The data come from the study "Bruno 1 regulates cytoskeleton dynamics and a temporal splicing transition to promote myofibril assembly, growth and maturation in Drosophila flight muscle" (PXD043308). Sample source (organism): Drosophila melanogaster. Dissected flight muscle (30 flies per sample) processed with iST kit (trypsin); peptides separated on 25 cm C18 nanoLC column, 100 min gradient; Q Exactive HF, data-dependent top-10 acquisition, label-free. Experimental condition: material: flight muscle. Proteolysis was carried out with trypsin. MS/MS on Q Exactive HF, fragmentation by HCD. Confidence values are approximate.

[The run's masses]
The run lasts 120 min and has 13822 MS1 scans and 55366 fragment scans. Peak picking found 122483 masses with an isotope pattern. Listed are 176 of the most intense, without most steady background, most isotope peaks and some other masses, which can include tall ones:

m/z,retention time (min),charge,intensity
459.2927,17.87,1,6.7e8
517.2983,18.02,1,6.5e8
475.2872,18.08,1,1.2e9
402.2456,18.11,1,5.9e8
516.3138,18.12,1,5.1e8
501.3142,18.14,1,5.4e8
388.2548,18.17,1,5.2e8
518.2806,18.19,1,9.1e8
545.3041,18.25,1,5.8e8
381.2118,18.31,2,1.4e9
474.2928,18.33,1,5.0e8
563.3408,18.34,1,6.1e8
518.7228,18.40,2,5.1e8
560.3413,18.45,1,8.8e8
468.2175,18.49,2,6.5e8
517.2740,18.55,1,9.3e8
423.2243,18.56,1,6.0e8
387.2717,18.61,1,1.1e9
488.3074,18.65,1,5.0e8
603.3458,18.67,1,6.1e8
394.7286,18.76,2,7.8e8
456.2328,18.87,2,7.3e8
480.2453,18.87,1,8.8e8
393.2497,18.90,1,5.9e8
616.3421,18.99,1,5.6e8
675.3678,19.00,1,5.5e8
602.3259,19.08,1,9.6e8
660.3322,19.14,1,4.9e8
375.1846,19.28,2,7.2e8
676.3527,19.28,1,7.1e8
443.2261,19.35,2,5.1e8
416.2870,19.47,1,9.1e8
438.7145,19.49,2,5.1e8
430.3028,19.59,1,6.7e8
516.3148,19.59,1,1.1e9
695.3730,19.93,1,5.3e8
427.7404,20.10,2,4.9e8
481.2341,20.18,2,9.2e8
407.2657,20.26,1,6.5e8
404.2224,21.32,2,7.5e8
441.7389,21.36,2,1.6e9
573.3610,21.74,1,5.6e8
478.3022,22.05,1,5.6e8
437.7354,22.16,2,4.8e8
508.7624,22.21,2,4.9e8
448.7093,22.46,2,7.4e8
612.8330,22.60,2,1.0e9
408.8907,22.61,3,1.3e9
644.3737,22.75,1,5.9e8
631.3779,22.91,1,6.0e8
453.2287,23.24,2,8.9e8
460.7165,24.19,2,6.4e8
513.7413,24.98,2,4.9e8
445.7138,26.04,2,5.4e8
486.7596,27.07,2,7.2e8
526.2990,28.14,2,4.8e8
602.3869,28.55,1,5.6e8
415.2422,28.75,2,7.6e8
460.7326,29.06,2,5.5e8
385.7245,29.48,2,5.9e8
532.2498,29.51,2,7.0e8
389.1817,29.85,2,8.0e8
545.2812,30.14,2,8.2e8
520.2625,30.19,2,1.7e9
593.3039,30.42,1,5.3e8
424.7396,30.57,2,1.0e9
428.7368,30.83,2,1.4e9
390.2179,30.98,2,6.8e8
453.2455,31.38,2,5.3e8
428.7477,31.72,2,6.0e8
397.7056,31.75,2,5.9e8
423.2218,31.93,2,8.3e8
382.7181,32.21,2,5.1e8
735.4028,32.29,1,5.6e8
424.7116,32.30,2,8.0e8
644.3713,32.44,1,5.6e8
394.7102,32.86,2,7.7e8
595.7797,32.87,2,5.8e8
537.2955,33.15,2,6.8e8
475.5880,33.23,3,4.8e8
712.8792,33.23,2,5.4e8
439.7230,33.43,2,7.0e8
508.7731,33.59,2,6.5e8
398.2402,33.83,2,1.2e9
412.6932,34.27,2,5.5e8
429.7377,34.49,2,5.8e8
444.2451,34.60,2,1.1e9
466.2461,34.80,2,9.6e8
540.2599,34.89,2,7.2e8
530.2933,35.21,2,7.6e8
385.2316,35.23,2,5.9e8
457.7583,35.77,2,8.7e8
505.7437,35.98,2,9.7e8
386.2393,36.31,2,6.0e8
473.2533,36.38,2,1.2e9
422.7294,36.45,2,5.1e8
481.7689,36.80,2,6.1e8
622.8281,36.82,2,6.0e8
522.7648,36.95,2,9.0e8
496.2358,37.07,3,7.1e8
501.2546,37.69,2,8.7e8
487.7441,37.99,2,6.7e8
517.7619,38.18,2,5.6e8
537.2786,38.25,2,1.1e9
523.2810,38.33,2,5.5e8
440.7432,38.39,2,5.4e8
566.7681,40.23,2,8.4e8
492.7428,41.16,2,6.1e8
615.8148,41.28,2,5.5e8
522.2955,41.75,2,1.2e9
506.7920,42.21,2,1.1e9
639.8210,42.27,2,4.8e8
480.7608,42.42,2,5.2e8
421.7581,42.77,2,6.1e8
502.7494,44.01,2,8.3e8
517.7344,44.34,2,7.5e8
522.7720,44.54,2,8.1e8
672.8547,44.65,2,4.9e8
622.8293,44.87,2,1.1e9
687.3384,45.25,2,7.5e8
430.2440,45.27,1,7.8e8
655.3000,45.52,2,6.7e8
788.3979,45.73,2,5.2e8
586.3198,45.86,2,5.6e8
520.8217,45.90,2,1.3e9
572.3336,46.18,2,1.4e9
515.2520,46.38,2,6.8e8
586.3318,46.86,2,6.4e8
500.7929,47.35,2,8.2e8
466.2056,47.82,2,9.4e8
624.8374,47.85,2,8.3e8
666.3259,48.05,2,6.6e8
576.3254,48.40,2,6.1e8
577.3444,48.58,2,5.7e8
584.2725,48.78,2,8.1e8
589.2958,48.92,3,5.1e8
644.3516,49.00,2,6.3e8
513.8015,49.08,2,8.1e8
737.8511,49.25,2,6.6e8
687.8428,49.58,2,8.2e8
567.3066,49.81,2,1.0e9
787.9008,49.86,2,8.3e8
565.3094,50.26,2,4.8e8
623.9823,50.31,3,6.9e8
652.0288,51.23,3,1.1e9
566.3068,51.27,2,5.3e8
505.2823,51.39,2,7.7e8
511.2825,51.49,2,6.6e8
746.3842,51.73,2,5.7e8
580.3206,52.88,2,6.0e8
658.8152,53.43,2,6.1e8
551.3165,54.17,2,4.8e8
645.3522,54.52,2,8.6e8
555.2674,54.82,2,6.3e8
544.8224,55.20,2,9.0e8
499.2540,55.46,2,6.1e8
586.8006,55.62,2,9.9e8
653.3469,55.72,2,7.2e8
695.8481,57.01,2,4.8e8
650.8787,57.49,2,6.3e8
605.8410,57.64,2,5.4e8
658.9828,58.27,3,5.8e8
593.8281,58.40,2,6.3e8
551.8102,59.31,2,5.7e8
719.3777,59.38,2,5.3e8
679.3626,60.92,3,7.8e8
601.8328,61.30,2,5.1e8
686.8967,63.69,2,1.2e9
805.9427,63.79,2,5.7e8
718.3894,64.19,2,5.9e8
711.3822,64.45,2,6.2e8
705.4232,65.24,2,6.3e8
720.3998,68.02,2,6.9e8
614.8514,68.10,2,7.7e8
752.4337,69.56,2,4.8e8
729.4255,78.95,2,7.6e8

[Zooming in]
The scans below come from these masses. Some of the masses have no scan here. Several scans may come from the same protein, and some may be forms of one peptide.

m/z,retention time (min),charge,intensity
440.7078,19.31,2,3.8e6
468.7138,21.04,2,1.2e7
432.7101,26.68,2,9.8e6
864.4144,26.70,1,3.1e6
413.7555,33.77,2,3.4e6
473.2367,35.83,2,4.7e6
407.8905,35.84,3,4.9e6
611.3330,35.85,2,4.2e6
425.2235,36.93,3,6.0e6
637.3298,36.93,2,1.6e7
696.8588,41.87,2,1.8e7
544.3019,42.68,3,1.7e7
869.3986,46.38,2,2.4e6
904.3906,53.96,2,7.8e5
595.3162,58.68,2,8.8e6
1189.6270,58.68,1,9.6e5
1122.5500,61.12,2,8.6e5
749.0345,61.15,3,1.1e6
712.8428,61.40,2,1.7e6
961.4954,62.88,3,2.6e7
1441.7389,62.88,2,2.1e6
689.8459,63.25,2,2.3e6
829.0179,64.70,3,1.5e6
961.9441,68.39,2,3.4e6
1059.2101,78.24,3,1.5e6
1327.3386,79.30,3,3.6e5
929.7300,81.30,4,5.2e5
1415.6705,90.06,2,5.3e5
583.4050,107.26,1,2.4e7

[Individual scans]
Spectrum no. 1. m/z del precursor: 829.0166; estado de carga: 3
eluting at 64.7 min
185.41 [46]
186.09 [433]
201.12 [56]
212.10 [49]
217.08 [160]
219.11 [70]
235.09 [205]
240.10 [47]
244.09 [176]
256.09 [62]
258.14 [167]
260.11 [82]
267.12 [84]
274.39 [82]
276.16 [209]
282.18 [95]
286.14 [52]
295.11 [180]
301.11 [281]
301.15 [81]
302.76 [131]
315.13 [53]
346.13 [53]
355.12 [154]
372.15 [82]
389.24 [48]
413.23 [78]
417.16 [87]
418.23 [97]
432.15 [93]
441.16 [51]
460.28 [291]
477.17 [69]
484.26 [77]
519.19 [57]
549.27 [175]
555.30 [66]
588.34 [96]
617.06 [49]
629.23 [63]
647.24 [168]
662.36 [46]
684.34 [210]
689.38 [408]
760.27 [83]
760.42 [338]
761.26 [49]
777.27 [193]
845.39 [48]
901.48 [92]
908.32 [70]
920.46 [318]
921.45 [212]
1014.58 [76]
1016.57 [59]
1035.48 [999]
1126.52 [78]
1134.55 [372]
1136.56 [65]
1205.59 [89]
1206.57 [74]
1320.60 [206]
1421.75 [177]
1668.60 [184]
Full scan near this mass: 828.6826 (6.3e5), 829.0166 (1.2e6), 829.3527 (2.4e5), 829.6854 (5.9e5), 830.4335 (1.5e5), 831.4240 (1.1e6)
Interpreted peaks: no assignments
Plausible peptides: not identified

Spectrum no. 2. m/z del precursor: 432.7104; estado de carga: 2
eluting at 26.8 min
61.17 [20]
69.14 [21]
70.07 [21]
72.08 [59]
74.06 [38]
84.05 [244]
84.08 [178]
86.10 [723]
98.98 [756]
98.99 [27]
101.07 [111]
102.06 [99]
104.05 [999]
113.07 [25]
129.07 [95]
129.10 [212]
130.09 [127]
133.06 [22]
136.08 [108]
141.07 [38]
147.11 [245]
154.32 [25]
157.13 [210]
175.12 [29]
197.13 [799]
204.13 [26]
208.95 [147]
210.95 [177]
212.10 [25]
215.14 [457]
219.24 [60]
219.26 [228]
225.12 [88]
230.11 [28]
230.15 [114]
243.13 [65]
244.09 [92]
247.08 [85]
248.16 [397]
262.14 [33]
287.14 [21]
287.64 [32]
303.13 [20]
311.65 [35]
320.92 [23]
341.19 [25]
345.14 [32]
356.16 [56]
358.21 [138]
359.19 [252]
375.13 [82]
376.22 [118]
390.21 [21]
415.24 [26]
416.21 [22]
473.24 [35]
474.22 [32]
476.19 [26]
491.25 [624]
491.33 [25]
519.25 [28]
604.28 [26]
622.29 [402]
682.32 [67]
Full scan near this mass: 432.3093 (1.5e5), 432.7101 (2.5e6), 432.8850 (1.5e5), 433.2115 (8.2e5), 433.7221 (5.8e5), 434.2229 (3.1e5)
Interpreted peaks:
74.06: Imm-T
84.05: Imm-E-H2O
84.08: Imm-K-NH3
86.10: Imm-L/I
101.07: Imm-Q
102.06: a(1)
104.05: Imm-M
129.10: y(1)-H2O
130.09: y(1)-NH3
147.11: y(1)
212.10: internal-QT-H2O
215.14: a(2)
225.12: b(2)-H2O
230.11: internal-QT
230.15: y(2)-H2O
243.13: b(2)
244.09: internal-DQ
247.08: internal-MD
248.16: y(2)
303.13: y(5)-NH3²⁺
311.65: y(5)²⁺
345.14: internal-DQT
356.16: b(3)-H2O
358.21: y(3)-H2O
359.19: y(3)-NH3
375.13: internal-MDQ
376.22: y(3)
473.24: y(4)-H2O
474.22: y(4)-NH3
491.25: y(4)
604.28: y(5)-H2O
622.29: y(5)
Plausible peptides:
1) ELMDQTK, 0.90
2) EIMDQTK, 0.10
Source protein: IP15859p (Dmel\CG33170, Q29QY7)

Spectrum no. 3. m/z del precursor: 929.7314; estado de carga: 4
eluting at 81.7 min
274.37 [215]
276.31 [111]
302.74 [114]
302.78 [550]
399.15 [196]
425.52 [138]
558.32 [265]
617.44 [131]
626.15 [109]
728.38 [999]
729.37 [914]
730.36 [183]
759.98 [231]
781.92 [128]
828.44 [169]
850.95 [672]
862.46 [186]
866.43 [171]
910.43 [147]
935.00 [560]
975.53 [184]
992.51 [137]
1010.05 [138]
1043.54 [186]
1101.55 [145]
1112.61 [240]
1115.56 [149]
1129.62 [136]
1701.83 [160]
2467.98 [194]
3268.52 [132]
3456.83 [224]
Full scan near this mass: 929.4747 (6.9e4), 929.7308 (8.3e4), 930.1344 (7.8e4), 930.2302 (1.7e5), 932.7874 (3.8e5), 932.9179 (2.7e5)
Interpreted peaks: no assignments
Plausible peptides: unidentified

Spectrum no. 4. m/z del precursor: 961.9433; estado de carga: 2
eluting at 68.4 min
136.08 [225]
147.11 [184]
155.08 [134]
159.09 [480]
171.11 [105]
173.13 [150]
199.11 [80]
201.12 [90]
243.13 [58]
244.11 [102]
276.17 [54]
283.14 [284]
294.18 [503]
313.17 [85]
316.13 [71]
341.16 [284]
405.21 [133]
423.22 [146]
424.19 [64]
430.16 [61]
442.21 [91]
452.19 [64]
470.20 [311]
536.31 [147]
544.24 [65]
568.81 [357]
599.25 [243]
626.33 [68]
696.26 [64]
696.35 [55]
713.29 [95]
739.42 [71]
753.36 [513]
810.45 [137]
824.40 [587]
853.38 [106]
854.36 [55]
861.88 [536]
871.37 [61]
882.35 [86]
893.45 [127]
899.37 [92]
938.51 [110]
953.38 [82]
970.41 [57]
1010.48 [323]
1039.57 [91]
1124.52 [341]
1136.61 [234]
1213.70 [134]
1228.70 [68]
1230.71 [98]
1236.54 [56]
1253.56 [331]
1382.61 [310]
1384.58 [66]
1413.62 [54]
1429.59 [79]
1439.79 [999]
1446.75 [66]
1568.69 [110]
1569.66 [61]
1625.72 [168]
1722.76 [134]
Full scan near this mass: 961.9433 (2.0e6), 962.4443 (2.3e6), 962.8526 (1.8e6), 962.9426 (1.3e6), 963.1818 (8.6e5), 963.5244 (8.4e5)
Interpreted peaks:
147.11: y(1)
155.08: internal-PG
159.09: Imm-W
171.11: internal-TP-CO
173.13: a(2)
199.11: internal-TP
201.12: b(2)
243.13: internal-LE
244.11: internal-GW
276.17: y(2)-H2O
294.18: y(2)
316.13: internal-WE
341.16: internal-PGW
405.21: y(3)-H2O
423.22: y(3)
442.21: internal-TPGW
470.20: internal-PGWE
536.31: y(4)
599.25: internal-PGWEE
713.29: internal-PGWEEN
753.36: y(6)
824.40: y(7)
853.38: y(14)-NH3²⁺
861.88: y(14)²⁺
1010.48: y(8)
1124.52: y(9)
1236.54: y(10)-NH3
1253.56: y(10)
1382.61: y(11)
1568.69: y(12)
1625.72: y(13)
1722.76: y(14)
Plausible peptides:
1) VTPGWEENWAGC(cam)LEFK, 0.99
Source protein: Glutathione S-transferase D1 (GstD1, P20432)

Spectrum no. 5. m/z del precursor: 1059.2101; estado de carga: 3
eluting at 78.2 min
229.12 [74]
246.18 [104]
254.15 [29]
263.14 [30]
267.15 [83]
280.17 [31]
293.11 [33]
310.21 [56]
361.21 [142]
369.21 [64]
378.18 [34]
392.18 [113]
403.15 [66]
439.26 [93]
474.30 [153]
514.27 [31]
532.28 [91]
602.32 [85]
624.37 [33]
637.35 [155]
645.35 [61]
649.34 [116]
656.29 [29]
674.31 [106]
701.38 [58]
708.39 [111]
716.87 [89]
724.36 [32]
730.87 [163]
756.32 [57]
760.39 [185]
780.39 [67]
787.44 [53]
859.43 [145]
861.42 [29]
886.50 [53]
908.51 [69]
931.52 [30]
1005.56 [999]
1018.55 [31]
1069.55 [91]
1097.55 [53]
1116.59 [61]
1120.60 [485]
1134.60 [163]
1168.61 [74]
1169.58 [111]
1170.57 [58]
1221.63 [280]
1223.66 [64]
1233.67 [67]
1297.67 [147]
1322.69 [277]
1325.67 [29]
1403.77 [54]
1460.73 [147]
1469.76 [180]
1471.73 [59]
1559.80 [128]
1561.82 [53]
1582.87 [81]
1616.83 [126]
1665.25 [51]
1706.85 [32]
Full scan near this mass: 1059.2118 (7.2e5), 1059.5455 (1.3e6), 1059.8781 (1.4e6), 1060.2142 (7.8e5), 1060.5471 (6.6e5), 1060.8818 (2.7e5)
Interpreted peaks:
229.12: internal-VE
246.18: y(2)
254.15: b(3)-H2O
263.14: internal-YV
293.11: internal-EY
310.21: internal-PIV
361.21: y(3)
369.21: internal-PSLA
392.18: internal-VEY
403.15: internal-SAED
439.26: internal-PIVE
474.30: y(4)
532.28: internal-PSLAY
602.32: y(11)-H2O²⁺
637.35: y(5)
649.34: b(13)²⁺
656.29: b(7)-H2O
674.31: b(7)
701.38: internal-PIVEYV
708.39: y(6)
730.87: b(14)²⁺
780.39: b(15)²⁺
859.43: b(9)
908.51: y(8)
1005.56: y(9)
1069.55: b(11)
1116.59: y(10)-H2O
1134.60: y(10)
1168.61: b(12)
1169.58: b(22)-NH3²⁺
1221.63: y(11)
1297.67: b(13)
1322.69: y(12)
1460.73: b(14)
1469.76: y(13)
1559.80: b(15)
1616.83: y(14)
1706.85: b(16)
Plausible peptides:
1) ISAEDSAGKPIVEYVFFTSEPSLAYIDVK, 0.99
Source protein: Dolichyl-diphosphooligosaccharide--protein glycosyltransferase subunit 1 (CG33303-RA, R9S0M5)

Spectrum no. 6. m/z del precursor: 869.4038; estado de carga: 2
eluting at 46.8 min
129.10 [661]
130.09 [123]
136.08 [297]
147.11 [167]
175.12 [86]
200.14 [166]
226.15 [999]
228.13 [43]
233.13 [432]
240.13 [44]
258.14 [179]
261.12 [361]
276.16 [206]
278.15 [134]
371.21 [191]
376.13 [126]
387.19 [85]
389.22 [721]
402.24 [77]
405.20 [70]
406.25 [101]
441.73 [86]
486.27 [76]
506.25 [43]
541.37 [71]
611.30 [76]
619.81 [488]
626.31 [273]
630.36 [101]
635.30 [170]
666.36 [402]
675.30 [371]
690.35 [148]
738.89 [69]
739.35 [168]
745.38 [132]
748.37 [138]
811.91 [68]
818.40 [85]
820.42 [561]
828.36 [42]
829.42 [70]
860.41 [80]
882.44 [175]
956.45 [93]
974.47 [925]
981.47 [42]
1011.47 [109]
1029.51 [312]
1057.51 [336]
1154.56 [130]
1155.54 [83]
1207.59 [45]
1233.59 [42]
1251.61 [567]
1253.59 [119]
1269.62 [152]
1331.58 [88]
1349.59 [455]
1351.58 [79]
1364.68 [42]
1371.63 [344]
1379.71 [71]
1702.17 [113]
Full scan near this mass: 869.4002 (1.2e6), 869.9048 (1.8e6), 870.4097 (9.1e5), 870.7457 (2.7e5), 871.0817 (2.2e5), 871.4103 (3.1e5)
Interpreted peaks: no assignments
Plausible peptides: no reliable match

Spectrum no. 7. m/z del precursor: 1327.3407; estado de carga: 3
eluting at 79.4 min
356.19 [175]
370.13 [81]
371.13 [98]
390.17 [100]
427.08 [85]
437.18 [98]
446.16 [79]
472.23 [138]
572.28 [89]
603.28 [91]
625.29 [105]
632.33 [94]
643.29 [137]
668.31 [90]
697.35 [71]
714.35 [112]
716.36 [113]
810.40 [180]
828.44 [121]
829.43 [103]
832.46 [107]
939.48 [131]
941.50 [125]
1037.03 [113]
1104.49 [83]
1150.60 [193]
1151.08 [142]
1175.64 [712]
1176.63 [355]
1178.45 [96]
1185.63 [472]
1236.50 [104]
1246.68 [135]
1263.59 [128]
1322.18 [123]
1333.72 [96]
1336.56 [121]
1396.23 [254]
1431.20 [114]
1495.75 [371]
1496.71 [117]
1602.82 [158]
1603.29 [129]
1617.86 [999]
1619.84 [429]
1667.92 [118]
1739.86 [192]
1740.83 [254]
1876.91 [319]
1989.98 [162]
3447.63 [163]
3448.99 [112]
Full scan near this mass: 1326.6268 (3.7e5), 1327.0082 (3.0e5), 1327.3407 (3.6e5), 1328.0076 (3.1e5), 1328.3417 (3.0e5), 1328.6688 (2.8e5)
Interpreted peaks:
390.17: internal-PYE
603.28: internal-PYENV
832.46: y(7)
1175.64: y(10)
1246.68: y(11)
1322.18: y(23)²⁺
1333.72: y(12)
1495.75: y(26)²⁺
1739.86: y(15)
1876.91: y(16)
Plausible peptides:
1) ITLGPYENVEAFSQEPLVIHYENSAPFVTVNTLER isolated at M+3, 0.70
2) ITLGPYEN(deam)VEAFSQEPLVIHYENSAPFVTVNTLER isolated at M+2, 0.15
Source protein: Dolichyl-diphosphooligosaccharide--protein glycosyltransferase subunit 1 (CG33303-RA, R9S0M5)

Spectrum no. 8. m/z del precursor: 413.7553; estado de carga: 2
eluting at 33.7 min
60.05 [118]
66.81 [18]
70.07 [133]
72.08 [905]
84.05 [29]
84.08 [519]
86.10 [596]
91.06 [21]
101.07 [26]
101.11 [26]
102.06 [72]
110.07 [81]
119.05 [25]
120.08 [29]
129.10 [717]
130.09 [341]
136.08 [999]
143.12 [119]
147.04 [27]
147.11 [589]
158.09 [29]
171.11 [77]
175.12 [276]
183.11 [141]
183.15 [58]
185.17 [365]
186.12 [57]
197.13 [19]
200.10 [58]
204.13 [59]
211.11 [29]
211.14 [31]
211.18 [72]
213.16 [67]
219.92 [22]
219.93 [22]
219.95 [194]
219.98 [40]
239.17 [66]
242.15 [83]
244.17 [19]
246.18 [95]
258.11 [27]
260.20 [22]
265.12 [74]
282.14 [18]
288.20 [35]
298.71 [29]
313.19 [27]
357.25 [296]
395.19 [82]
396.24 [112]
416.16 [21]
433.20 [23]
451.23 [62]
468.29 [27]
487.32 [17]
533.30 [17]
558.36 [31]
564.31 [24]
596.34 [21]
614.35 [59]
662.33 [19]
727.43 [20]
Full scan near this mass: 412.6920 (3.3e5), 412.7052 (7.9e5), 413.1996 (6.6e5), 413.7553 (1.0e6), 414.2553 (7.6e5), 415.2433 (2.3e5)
Interpreted peaks:
70.07: Imm-P
72.08: Imm-V
84.05: Imm-E-H2O
84.08: Imm-K-NH3
86.10: Imm-L/I
101.07: Imm-Q
101.11: Imm-K
102.06: Imm-E
129.10: y(1)-H2O
130.09: y(1)-NH3
147.11: y(1)
183.15: internal-PI-CO
185.17: a(2)
211.14: internal-PI
213.16: b(2)
258.11: internal-EQ
260.20: y(2)
357.25: y(3)
468.29: y(4)-NH3
596.34: y(5)-H2O
614.35: y(5)
727.43: y(6)
Plausible peptides:
1) VLEQPIK, 0.95
Source protein: Migration and invasion enhancer 1 (CG15456-RA, B7FNM1)

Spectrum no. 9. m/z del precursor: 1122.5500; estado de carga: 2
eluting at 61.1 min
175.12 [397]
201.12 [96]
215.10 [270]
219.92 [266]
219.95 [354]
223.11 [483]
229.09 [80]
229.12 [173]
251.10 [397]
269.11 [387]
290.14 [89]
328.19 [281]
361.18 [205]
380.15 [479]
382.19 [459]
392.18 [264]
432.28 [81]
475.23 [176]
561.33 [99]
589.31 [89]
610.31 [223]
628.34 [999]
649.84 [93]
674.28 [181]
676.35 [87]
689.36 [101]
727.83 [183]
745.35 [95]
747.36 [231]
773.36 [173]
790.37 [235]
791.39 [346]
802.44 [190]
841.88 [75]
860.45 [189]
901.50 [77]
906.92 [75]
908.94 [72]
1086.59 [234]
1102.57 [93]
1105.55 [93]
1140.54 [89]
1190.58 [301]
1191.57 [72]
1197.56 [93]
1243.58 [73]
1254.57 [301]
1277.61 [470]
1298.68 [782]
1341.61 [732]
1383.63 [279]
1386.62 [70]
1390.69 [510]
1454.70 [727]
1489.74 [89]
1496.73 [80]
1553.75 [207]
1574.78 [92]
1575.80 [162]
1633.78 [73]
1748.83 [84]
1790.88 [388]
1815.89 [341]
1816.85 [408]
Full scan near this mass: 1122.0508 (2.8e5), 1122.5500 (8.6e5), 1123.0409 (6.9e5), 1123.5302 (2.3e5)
Interpreted peaks:
269.11: b(2)
382.19: b(3)
432.28: y(4)
561.33: y(5)
610.31: b(5)
676.35: y(6)
727.83: b(12)²⁺
747.36: b(6)
841.88: b(14)²⁺
860.45: b(7)
1105.55: y(10)
1383.63: b(11)
1496.73: y(13)
1633.78: y(14)
1748.83: y(15)
Plausible peptides:
1) MHLIDHIYDNMAIDEATIK isolated at M+1, 0.99
Source protein: Dolichyl-diphosphooligosaccharide--protein glycosyltransferase subunit 1 (CG33303-RA, R9S0M5)

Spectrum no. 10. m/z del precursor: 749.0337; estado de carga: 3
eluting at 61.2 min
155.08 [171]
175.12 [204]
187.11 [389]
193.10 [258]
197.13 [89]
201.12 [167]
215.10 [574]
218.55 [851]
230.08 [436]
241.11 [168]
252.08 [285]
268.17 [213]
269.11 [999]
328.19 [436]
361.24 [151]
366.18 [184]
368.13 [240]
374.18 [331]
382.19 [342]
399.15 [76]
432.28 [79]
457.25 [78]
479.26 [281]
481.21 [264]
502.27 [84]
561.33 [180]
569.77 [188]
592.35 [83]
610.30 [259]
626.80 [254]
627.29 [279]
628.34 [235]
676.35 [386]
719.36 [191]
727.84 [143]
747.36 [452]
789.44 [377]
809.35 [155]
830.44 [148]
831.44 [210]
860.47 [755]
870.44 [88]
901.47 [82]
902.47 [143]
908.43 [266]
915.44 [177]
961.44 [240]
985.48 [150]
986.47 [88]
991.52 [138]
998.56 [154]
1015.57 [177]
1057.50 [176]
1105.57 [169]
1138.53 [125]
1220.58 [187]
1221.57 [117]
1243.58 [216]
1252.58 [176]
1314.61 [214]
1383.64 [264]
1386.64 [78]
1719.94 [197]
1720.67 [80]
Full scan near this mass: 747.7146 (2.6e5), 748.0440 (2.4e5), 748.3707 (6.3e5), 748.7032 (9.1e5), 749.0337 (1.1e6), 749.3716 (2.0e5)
Interpreted peaks:
241.11: a(2)
269.11: b(2)
361.24: y(3)
366.18: internal-IDH
374.18: b(6)²⁺
382.19: b(3)
432.28: y(4)
479.26: internal-HLID
561.33: y(5)
569.77: b(9)²⁺
610.30: b(5)
626.80: b(10)²⁺
676.35: y(6)
719.36: a(6)
727.84: b(12)²⁺
747.36: b(6)
789.44: y(7)
860.47: y(8)
991.52: y(9)
1105.57: y(10)
1138.53: b(9)
1220.58: y(11)
1252.58: b(10)
1383.64: b(11)
Plausible peptides:
1) MHLIDHIYDNMAIDEATIK isolated at M+2, 0.99
Source protein: Dolichyl-diphosphooligosaccharide--protein glycosyltransferase subunit 1 (CG33303-RA, R9S0M5)

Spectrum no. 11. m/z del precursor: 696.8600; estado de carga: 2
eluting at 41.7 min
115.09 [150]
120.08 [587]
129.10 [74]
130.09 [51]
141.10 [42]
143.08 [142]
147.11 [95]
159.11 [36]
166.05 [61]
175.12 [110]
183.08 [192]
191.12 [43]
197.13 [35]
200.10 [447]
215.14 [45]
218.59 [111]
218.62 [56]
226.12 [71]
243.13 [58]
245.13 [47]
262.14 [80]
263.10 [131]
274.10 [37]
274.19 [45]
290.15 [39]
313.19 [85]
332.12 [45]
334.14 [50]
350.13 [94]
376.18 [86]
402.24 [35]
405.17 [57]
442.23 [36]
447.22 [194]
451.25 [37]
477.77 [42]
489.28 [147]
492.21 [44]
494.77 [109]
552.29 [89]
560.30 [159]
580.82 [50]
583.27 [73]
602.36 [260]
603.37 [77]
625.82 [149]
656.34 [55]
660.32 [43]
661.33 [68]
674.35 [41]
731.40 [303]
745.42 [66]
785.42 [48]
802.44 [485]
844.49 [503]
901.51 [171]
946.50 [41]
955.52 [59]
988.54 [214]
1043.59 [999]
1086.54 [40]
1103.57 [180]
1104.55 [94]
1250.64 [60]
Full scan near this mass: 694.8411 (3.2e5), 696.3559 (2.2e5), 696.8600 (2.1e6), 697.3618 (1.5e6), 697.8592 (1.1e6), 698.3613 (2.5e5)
Interpreted peaks:
129.10: y(1)-H2O
130.09: y(1)-NH3
147.11: y(1)
262.14: y(2)
494.77: y(9)²⁺
560.30: y(5)
661.33: b(5)
988.54: y(9)
Plausible peptides:
1) KM(ox)EQKATVAQDK, 0.45
2) another sequence or form, 0.55
Source protein: FI16743p1 (Dmel\CG8490, A1Z8X0), if the peptide is right

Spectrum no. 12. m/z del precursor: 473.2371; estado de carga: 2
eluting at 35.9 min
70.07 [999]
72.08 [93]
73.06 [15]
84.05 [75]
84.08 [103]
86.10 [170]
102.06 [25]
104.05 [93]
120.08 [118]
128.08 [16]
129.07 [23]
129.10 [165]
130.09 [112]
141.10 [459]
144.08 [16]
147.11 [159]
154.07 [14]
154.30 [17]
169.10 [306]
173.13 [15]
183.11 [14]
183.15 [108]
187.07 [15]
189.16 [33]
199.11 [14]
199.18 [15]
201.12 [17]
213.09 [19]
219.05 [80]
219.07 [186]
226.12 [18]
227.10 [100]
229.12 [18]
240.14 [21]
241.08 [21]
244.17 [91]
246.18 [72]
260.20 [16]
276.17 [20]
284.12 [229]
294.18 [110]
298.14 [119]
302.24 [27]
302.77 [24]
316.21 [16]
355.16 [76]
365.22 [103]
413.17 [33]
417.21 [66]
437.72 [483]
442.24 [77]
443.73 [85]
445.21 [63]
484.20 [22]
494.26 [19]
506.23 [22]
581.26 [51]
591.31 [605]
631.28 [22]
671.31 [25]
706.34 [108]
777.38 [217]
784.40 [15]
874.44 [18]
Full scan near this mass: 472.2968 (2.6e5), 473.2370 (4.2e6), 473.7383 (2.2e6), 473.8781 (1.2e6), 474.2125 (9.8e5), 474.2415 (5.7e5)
Interpreted peaks:
70.07: Imm-P
84.05: Imm-E-H2O
84.08: Imm-K-NH3
102.06: Imm-E
120.08: Imm-F
129.10: y(1)-H2O
130.09: y(1)-NH3
141.10: a(2)
147.11: y(1)
169.10: b(2)
187.07: internal-AD
199.11: internal-PE-CO
213.09: internal-DP
227.10: internal-PE
240.14: b(3)
276.17: y(2)-H2O
284.12: internal-PAD
294.18: y(2)
298.14: internal-PEA
355.16: b(4)
365.22: y(3)
413.17: internal-ADPE
437.72: y(8)²⁺
445.21: internal-PEAF
494.26: y(4)
581.26: b(6)
591.31: y(5)
706.34: y(6)
777.38: y(7)
874.44: y(8)
Plausible peptides:
1) APADPEAFK, 0.99
Source protein: Glutathione S-transferase D1 (GstD1, P20432)

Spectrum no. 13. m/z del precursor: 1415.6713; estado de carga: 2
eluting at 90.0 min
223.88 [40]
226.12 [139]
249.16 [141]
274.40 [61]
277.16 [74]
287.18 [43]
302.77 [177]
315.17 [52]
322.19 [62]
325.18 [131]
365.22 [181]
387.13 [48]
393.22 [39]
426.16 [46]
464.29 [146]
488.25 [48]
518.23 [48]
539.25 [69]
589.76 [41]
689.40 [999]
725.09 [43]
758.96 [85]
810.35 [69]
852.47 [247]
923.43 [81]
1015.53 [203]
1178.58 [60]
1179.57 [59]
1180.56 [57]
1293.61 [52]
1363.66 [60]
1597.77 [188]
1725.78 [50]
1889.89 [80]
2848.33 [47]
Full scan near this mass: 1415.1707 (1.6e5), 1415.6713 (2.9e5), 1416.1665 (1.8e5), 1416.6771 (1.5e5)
Interpreted peaks:
226.12: internal-PQ
249.16: a(2)
277.16: b(2)
365.22: y(3)
426.16: internal-YFD
464.29: y(4)
488.25: internal-YPQV
539.25: b(4)
689.40: y(6)
810.35: b(7)-H2O
852.47: y(7)
923.43: b(8)-H2O
1015.53: y(8)
1178.58: y(9)
1363.66: y(11)
1597.77: y(13)
Plausible peptides:
1) LYFDMGTLYQSFANYYYPQVFAK isolated at M+1, 0.85
2) another sequence or form, 0.15
Source protein: Glutathione S-transferase D1 (GstD1, P20432)

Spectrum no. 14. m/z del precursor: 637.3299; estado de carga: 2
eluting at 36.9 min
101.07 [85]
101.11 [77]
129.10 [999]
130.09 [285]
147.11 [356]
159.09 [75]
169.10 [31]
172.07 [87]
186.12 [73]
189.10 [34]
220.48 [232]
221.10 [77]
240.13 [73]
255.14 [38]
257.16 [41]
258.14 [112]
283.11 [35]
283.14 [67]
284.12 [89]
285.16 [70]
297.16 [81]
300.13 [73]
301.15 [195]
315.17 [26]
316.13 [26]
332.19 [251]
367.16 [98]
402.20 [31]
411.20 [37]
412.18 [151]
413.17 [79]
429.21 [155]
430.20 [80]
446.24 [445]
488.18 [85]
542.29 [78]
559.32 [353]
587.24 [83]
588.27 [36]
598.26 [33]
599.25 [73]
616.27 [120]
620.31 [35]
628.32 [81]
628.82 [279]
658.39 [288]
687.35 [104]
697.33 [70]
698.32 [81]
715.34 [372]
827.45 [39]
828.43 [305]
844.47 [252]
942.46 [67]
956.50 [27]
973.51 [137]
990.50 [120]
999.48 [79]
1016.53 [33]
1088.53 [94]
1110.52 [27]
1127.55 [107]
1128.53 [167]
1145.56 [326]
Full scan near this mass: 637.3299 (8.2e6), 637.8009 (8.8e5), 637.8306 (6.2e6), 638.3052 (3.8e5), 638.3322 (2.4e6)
Interpreted peaks:
101.07: Imm-Q
101.11: a(1)
129.10: y(1)-H2O
130.09: y(1)-NH3
147.11: y(1)
159.09: Imm-W
169.10: b(2)-NH3
172.07: internal-NG
186.12: b(2)
257.16: y(2)-H2O
258.14: y(2)-NH3
283.14: b(3)-H2O
284.12: b(3)-NH3
285.16: internal-ING
300.13: b(5)-NH3²⁺
301.15: b(3)
315.17: y(3)-NH3
316.13: internal-EW
332.19: y(3)
402.20: a(4)
412.18: b(4)-H2O
413.17: b(4)-NH3
429.21: y(4)-NH3
430.20: b(4)
446.24: y(4)
488.18: internal-GDEW
542.29: y(5)-NH3
559.32: y(5)
588.27: a(5)
598.26: b(5)-H2O
599.25: b(5)-NH3
616.27: b(5)
628.32: parent-H2O²⁺
628.82: parent-NH3²⁺
658.39: y(6)
687.35: a(6)
697.33: b(6)-H2O
698.32: b(6)-NH3
715.34: b(6)
827.45: y(7)-NH3
828.43: b(7)
844.47: y(7)
942.46: b(8)
956.50: y(8)-NH3
973.51: y(8)
999.48: b(9)
1088.53: y(9)
1110.52: b(10)-NH3
1127.55: b(10)
1128.53: y(10)-NH3
1145.56: y(10)
Plausible peptides:
1) KGDEWVINGQK, 0.99
Source protein: Medium-chain specific acyl-CoA dehydrogenase, mitochondrial (Mcad, Q9VSA3)

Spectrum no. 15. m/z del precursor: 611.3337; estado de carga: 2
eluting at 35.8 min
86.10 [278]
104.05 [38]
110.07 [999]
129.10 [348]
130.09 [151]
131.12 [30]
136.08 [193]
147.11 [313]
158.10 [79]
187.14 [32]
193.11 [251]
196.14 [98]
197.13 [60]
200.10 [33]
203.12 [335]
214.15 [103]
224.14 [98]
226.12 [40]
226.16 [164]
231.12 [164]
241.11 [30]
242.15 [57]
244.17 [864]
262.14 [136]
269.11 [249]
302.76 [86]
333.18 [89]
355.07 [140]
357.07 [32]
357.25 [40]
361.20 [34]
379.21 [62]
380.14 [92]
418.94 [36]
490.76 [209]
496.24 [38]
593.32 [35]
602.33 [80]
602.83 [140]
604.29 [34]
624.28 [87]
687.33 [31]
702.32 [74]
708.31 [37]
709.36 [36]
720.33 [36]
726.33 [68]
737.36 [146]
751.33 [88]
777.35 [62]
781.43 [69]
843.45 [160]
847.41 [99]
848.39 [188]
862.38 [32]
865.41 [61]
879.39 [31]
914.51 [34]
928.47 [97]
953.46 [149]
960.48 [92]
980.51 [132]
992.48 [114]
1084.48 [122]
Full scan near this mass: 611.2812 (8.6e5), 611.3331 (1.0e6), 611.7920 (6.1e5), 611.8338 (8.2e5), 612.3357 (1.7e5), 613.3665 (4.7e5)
Interpreted peaks:
86.10: Imm-L/I
110.07: Imm-H
129.10: y(1)-H2O
130.09: y(1)-NH3
147.11: y(1)
214.15: a(2)
224.14: b(2)-H2O
226.16: y(2)-H2O
242.15: b(2)
244.17: y(2)
357.25: y(3)
361.20: b(3)-H2O
379.21: b(3)
490.76: y(10)²⁺
602.33: parent-H2O²⁺
602.83: parent-NH3²⁺
709.36: a(7)
720.33: b(7)-NH3
737.36: b(7)
777.35: b(8)-NH3
843.45: y(9)
847.41: b(9)-H2O
848.39: b(9)-NH3
865.41: b(9)
960.48: b(10)-H2O
980.51: y(10)
Plausible peptides:
1) QLHGDSVGALPK, 0.99
Source protein: Large ribosomal subunit protein mL37 (mRpL37, Q9VGW9)

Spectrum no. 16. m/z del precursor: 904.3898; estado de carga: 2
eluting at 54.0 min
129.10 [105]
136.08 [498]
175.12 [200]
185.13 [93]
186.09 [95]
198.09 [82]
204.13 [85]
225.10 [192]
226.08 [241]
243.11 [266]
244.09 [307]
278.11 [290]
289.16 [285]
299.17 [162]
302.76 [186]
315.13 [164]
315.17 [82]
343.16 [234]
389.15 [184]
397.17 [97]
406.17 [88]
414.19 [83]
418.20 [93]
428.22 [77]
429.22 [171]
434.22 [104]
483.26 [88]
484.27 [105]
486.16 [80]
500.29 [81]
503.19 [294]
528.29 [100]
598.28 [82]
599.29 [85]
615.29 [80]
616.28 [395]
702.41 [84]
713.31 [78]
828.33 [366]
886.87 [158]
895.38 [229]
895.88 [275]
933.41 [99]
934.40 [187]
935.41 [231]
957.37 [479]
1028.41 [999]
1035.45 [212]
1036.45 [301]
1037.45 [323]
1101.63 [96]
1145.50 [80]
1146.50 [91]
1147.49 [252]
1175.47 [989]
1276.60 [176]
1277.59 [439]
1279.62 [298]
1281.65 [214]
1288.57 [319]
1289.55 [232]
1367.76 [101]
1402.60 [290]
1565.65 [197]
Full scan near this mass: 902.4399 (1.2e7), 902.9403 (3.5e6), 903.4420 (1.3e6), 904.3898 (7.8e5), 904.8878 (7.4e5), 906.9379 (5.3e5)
Interpreted peaks:
136.08: Imm-Y
175.12: y(1)
225.10: b(2)-H2O
226.08: b(2)-NH3
243.11: b(2)
244.09: internal-EGG
278.11: internal-NY
289.16: y(3)
389.15: b(3)-NH3
406.17: b(3)
418.20: y(4)
503.19: b(4)-NH3
615.29: b(5)-H2O
616.28: b(5)-NH3
828.33: y(7)
895.38: parent-H2O²⁺
895.88: parent-NH3²⁺
957.37: y(8)
1028.41: y(9)
1175.47: y(10)
1288.57: y(11)
1402.60: y(12)
1565.65: y(13)
Plausible peptides:
1) QNYNLFAEC(cam)SYEGGR, 0.99
Source protein: Large ribosomal subunit protein mL37 (mRpL37, Q9VGW9)

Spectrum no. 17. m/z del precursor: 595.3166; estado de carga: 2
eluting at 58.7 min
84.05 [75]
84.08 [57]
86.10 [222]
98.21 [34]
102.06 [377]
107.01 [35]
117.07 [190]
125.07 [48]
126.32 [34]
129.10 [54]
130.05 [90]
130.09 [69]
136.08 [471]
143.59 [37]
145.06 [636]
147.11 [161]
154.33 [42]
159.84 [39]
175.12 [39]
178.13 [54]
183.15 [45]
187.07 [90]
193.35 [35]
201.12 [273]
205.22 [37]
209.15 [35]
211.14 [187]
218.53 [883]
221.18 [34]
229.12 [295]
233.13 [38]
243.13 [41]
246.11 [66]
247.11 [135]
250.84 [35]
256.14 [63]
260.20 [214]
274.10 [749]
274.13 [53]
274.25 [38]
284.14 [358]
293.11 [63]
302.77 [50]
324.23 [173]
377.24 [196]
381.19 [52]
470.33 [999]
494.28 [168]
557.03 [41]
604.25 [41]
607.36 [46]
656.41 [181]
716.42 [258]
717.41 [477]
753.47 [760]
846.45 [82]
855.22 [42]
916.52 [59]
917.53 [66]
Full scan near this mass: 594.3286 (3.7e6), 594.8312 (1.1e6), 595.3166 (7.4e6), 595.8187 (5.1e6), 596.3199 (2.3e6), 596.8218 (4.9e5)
Interpreted peaks:
84.05: Imm-E-H2O
84.08: Imm-K-NH3
86.10: Imm-L/I
102.06: Imm-E
117.07: a(2)
129.10: y(1)-H2O
130.09: y(1)-NH3
136.08: Imm-Y
145.06: b(2)
147.11: y(1)
183.15: internal-PI-CO
187.07: internal-GE
211.14: internal-PI
246.11: a(3)
256.14: internal-PW-CO
260.20: y(2)
274.10: b(3)
284.14: internal-PW
293.11: internal-EY
324.23: internal-PII
377.24: y(6)²⁺
381.19: internal-PWP
470.33: y(4)
494.28: internal-PWPI
607.36: internal-PWPII
656.41: y(5)
753.47: y(6)
Plausible peptides:
1) SGEYPWPIIK, 0.99
Source protein: Medium-chain specific acyl-CoA dehydrogenase, mitochondrial (Mcad, Q9VSA3)

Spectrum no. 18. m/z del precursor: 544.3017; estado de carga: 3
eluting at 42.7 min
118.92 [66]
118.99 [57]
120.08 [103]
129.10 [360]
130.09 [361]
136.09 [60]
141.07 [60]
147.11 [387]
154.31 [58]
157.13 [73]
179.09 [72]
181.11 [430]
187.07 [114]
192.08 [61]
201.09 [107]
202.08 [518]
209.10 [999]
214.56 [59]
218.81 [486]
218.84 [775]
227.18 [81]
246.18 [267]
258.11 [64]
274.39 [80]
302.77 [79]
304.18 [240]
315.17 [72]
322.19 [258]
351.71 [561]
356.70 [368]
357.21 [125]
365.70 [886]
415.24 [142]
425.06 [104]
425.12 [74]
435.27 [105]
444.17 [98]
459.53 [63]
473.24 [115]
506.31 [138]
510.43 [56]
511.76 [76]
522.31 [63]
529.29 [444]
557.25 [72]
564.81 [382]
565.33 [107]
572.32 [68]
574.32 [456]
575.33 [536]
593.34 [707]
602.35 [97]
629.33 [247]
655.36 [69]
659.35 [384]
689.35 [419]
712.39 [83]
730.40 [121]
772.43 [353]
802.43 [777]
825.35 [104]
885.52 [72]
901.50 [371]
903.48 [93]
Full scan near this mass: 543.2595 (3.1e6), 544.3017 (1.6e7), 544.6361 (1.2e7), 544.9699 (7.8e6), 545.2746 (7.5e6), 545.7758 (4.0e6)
Interpreted peaks:
129.10: y(1)-H2O
130.09: y(1)-NH3
147.11: y(1)
181.11: a(2)
187.07: internal-DA
201.09: internal-AE
209.10: b(2)
227.18: internal-IL
246.18: y(2)
258.11: internal-EQ
304.18: b(3)-H2O
322.19: b(3)
356.70: b(7)-H2O²⁺
365.70: b(7)²⁺
415.24: b(8)²⁺
435.27: b(4)
506.31: b(5)
529.29: b(10)²⁺
564.81: b(11)²⁺
574.32: y(5)
575.33: b(6)-H2O
593.34: b(6)
629.33: b(12)²⁺
655.36: y(12)²⁺
689.35: y(6)
712.39: b(7)-H2O
730.40: b(7)
802.43: y(7)
901.50: y(8)
Plausible peptides:
1) HAILASHVLDAEQVK, 0.99
Source protein: Large ribosomal subunit protein mL37 (mRpL37, Q9VGW9)

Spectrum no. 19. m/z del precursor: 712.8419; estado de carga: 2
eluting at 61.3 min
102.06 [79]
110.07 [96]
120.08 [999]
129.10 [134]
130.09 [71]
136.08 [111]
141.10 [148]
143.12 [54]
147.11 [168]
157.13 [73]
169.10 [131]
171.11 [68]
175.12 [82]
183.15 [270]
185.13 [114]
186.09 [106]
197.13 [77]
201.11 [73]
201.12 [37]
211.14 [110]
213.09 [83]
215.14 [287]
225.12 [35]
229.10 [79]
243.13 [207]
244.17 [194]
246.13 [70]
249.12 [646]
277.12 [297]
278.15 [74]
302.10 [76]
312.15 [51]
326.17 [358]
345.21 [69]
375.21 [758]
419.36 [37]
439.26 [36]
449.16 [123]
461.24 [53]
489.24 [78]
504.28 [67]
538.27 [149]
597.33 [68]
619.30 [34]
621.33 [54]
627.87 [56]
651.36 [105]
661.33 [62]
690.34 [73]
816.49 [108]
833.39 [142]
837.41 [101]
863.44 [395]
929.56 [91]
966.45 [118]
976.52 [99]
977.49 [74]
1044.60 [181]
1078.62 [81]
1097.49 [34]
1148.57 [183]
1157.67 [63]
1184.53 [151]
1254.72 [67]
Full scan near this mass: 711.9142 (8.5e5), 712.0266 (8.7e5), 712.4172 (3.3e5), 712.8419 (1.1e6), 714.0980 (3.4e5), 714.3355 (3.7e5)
Interpreted peaks:
102.06: Imm-E
120.08: Imm-F
129.10: y(1)-H2O
130.09: y(1)-NH3
136.08: Imm-Y
147.11: y(1)
183.15: internal-LP-CO
201.11: internal-PM-CO
211.14: internal-LP
213.09: internal-PD
229.10: internal-PM
249.12: a(2)
277.12: b(2)
278.15: y(2)
302.10: internal-EGD
326.17: internal-DLP
375.21: y(3)
439.26: internal-LPDL
449.16: b(4)
489.24: internal-PDLY
538.27: y(4)
651.36: y(5)
863.44: y(7)
976.52: y(8)
1148.57: y(10)
Plausible peptides:
1) FEGDLPDLYPMK, 0.99
Source protein: Large ribosomal subunit protein mL37 (mRpL37, Q9VGW9)
Looks chimeric with: ELSMEFADITDR/2 at m/z 713.83, with y(1) 175.12, b(2) 243.13, y(4) 504.28, y(6) 690.34, y(7) 837.41, y(8) 966.45, y(9) 1097.49, y(10) 1184.53

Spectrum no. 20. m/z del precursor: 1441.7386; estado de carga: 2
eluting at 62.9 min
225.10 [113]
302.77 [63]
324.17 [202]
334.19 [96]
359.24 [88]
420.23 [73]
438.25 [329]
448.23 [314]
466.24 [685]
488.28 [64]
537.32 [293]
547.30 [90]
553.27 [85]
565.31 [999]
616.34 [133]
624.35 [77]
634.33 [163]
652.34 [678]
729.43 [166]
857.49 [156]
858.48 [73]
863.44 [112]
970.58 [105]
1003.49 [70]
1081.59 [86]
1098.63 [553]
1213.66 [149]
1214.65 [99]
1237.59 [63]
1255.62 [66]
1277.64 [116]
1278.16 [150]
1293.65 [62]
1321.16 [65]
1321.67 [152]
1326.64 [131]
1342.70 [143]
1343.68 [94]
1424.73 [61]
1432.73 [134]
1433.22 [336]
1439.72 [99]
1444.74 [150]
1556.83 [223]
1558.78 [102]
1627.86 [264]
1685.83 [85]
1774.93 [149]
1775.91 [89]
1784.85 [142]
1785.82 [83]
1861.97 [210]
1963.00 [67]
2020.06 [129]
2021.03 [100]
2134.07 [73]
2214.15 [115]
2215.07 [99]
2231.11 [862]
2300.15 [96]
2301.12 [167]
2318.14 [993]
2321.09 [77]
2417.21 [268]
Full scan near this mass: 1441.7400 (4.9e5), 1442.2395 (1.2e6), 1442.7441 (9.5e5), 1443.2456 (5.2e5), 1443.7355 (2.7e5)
Interpreted peaks:
225.10: internal-SH
324.17: internal-VSH
359.24: y(3)
438.25: a(5)
448.23: b(5)-H2O
466.24: b(5)
488.28: y(4)
537.32: a(6)
547.30: b(6)-H2O
565.31: b(6)
616.34: y(5)
624.35: a(7)
634.33: b(7)-H2O
652.34: b(7)
729.43: y(6)
857.49: y(7)
863.44: b(9)
970.58: y(8)
1003.49: b(11)-H2O
1081.59: y(9)-NH3
1098.63: y(9)
1213.66: y(10)
1237.59: b(13)-H2O
1255.62: b(13)
1277.64: y(23)²⁺
1321.16: y(24)²⁺
1321.67: y(24)²⁺ M+1
1326.64: b(14)
1342.70: y(11)
1432.73: parent-H2O²⁺
1433.22: parent-NH3²⁺
1439.72: b(15)
1556.83: y(13)
1627.86: y(14)
1774.93: y(15)
1784.85: b(18)
1861.97: y(16)
1963.00: y(17)
2020.06: y(18)
2134.07: y(19)
2231.11: y(20)
2300.15: y(21)-H2O
2301.12: y(21)-NH3
2318.14: y(21)
2417.21: y(22)
Plausible peptides:
1) AAVSHVSPNGTSFALTEDQLQLQELAR, 0.99
Source protein: Medium-chain specific acyl-CoA dehydrogenase, mitochondrial (Mcad, Q9VSA3)

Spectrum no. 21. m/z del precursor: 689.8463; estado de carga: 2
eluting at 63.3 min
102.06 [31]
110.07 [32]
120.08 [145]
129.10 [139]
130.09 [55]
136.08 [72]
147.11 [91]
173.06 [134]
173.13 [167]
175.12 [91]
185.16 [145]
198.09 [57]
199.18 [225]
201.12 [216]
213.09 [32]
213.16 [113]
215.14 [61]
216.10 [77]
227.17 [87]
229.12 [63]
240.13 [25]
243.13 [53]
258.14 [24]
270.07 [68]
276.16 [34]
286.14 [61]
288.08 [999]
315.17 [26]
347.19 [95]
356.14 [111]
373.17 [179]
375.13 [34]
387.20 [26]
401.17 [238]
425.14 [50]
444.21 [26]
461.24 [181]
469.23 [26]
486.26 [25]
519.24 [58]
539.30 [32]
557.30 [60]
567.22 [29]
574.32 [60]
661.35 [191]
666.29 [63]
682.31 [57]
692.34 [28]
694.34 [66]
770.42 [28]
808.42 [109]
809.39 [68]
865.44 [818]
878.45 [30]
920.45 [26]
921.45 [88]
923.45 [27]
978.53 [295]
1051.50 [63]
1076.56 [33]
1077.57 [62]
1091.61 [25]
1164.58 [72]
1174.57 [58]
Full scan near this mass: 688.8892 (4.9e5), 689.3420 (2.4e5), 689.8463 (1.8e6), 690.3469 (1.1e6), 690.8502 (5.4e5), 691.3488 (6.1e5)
Interpreted peaks:
102.06: Imm-E
120.08: Imm-F
129.10: y(1)-H2O
130.09: y(1)-NH3
147.11: y(1)
173.06: b(2)
173.13: internal-SI-CO
199.18: internal-LL-CO
201.12: internal-SI
227.17: internal-LL
229.12: internal-DL
258.14: y(2)-H2O
270.07: b(3)-H2O
276.16: y(2)
286.14: internal-GDL
288.08: b(3)
315.17: internal-SIN
347.19: y(3)
373.17: a(4)
401.17: b(4)
444.21: y(4)-NH3
461.24: y(4)
574.32: y(5)
661.35: y(6)
808.42: y(7)
865.44: y(8)
978.53: y(9)
1091.61: y(10)
Plausible peptides:
1) DGDLLGFSINAEK, 0.99
Source protein: Large ribosomal subunit protein mL37 (mRpL37, Q9VGW9)

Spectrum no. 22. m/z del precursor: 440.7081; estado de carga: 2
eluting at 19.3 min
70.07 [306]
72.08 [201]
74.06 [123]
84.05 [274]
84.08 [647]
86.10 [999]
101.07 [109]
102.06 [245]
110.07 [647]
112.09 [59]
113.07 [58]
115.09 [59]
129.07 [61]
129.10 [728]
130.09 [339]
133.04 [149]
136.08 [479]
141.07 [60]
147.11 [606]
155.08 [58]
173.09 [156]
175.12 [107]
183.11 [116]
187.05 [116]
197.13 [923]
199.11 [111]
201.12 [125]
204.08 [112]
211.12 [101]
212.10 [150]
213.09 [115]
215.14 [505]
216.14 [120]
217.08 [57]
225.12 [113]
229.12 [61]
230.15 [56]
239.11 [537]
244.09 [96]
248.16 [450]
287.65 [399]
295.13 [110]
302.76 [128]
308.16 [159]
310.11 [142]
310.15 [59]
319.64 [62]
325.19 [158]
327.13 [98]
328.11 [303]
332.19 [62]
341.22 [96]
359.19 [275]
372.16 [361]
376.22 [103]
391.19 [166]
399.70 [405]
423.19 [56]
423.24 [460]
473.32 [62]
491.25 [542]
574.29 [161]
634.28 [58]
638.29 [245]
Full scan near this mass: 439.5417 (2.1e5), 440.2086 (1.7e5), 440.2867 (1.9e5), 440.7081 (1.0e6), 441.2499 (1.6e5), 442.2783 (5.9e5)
Against scan 2, this peptide measures about 16.00 Da heavier. Recurring here: scan 2's y(1), y(2), y(3) and y(4). Moved by the same mass, divided by the ion's charge: scan 2's y(5) to 638.29, y(5)²⁺ to 319.64.
Interpreted peaks:
74.06: Imm-T
84.05: Imm-E-H2O
84.08: Imm-K-NH3
86.10: Imm-L/I
101.07: Imm-Q
102.06: a(1)
129.10: y(1)-H2O
130.09: y(1)-NH3
147.11: y(1)
215.14: a(2)
225.12: b(2)-H2O
230.15: y(2)-H2O
248.16: y(2)
287.65: y(5)-CH4SO²⁺
319.64: y(5)²⁺
359.19: y(3)-NH3
372.16: b(3)-H2O
376.22: y(3)
491.25: y(4)
574.29: y(5)-CH4SO
638.29: y(5)
Plausible peptides:
1) ELM(ox)DQTK, 0.90
2) EIM(ox)DQTK, 0.10
Source protein: IP15859p (Dmel\CG33170, Q29QY7)

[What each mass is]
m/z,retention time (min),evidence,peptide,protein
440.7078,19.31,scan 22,ELM(ox)DQTK,IP15859p (Q29QY7)
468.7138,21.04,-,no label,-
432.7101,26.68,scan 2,ELMDQTK,IP15859p (Q29QY7)
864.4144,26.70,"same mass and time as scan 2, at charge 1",ELMDQTK,IP15859p (Q29QY7)
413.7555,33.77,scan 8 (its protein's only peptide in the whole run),VLEQPIK,Migration and invasion enhancer 1 (B7FNM1) (rests on one peptide)
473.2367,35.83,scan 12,APADPEAFK,GstD1
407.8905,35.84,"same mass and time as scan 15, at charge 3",QLHGDSVGALPK,mRpL37
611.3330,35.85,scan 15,QLHGDSVGALPK,mRpL37
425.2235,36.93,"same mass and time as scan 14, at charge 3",KGDEWVINGQK,Mcad
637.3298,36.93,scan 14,KGDEWVINGQK,Mcad
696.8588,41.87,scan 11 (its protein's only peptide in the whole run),KM(ox)EQKATVAQDK (only a guess),"FI16743p1 (A1Z8X0), if the peptide is right (rests on one peptide)"
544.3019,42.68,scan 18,HAILASHVLDAEQVK,mRpL37
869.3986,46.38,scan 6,no label,-
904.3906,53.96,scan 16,QNYNLFAEC(cam)SYEGGR,mRpL37
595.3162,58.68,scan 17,SGEYPWPIIK,Mcad
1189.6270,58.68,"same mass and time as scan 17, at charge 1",SGEYPWPIIK,Mcad
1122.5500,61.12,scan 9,MHLIDHIYDNMAIDEATIK isolated at M+1,Dolichyl-diphosphooligosaccharide--protein glycosyltransferase subunit 1 (R9S0M5)
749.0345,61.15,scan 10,MHLIDHIYDNMAIDEATIK isolated at M+2,Dolichyl-diphosphooligosaccharide--protein glycosyltransferase subunit 1 (R9S0M5)
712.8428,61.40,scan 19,FEGDLPDLYPMK,mRpL37
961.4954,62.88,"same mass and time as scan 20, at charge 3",AAVSHVSPNGTSFALTEDQLQLQELAR,Mcad
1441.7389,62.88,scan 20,AAVSHVSPNGTSFALTEDQLQLQELAR,Mcad
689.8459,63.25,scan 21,DGDLLGFSINAEK,mRpL37
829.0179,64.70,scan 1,no label,-
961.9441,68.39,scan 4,VTPGWEENWAGC(cam)LEFK,GstD1
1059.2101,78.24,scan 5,ISAEDSAGKPIVEYVFFTSEPSLAYIDVK,Dolichyl-diphosphooligosaccharide--protein glycosyltransferase subunit 1 (R9S0M5)
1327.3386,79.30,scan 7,ITLGPYENVEAFSQEPLVIHYENSAPFVTVNTLER isolated at M+3 (uncertain),Dolichyl-diphosphooligosaccharide--protein glycosyltransferase subunit 1 (R9S0M5)
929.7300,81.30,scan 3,no label,-
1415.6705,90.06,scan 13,LYFDMGTLYQSFANYYYPQVFAK isolated at M+1,GstD1
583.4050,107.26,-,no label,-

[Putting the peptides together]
- Scans 4, 12 and 13: 3 peptides of Glutathione S-transferase D1 (GstD1, P20432). These scans cover residues 98-129 and 190-205 of its 209 residues.
- Scans 5, 7, 9 and 10: 3 peptides of Dolichyl-diphosphooligosaccharide--protein glycosyltransferase subunit 1 (CG33303-RA, R9S0M5). These scans cover residues 61-89, 192-226 and 347-365 of its 464 residues.
- Scans 14, 17 and 20: 3 peptides of Medium-chain specific acyl-CoA dehydrogenase, mitochondrial (Mcad, Q9VSA3). These scans cover residues 23-49, 66-75 and 175-185 of its 419 residues.
- Scans 15, 16, 18, 19 and 21: 5 peptides of Large ribosomal subunit protein mL37 (mRpL37, Q9VGW9). These scans cover residues 135-149, 213-225, 240-251, 322-333 and 373-387 of its 408 residues.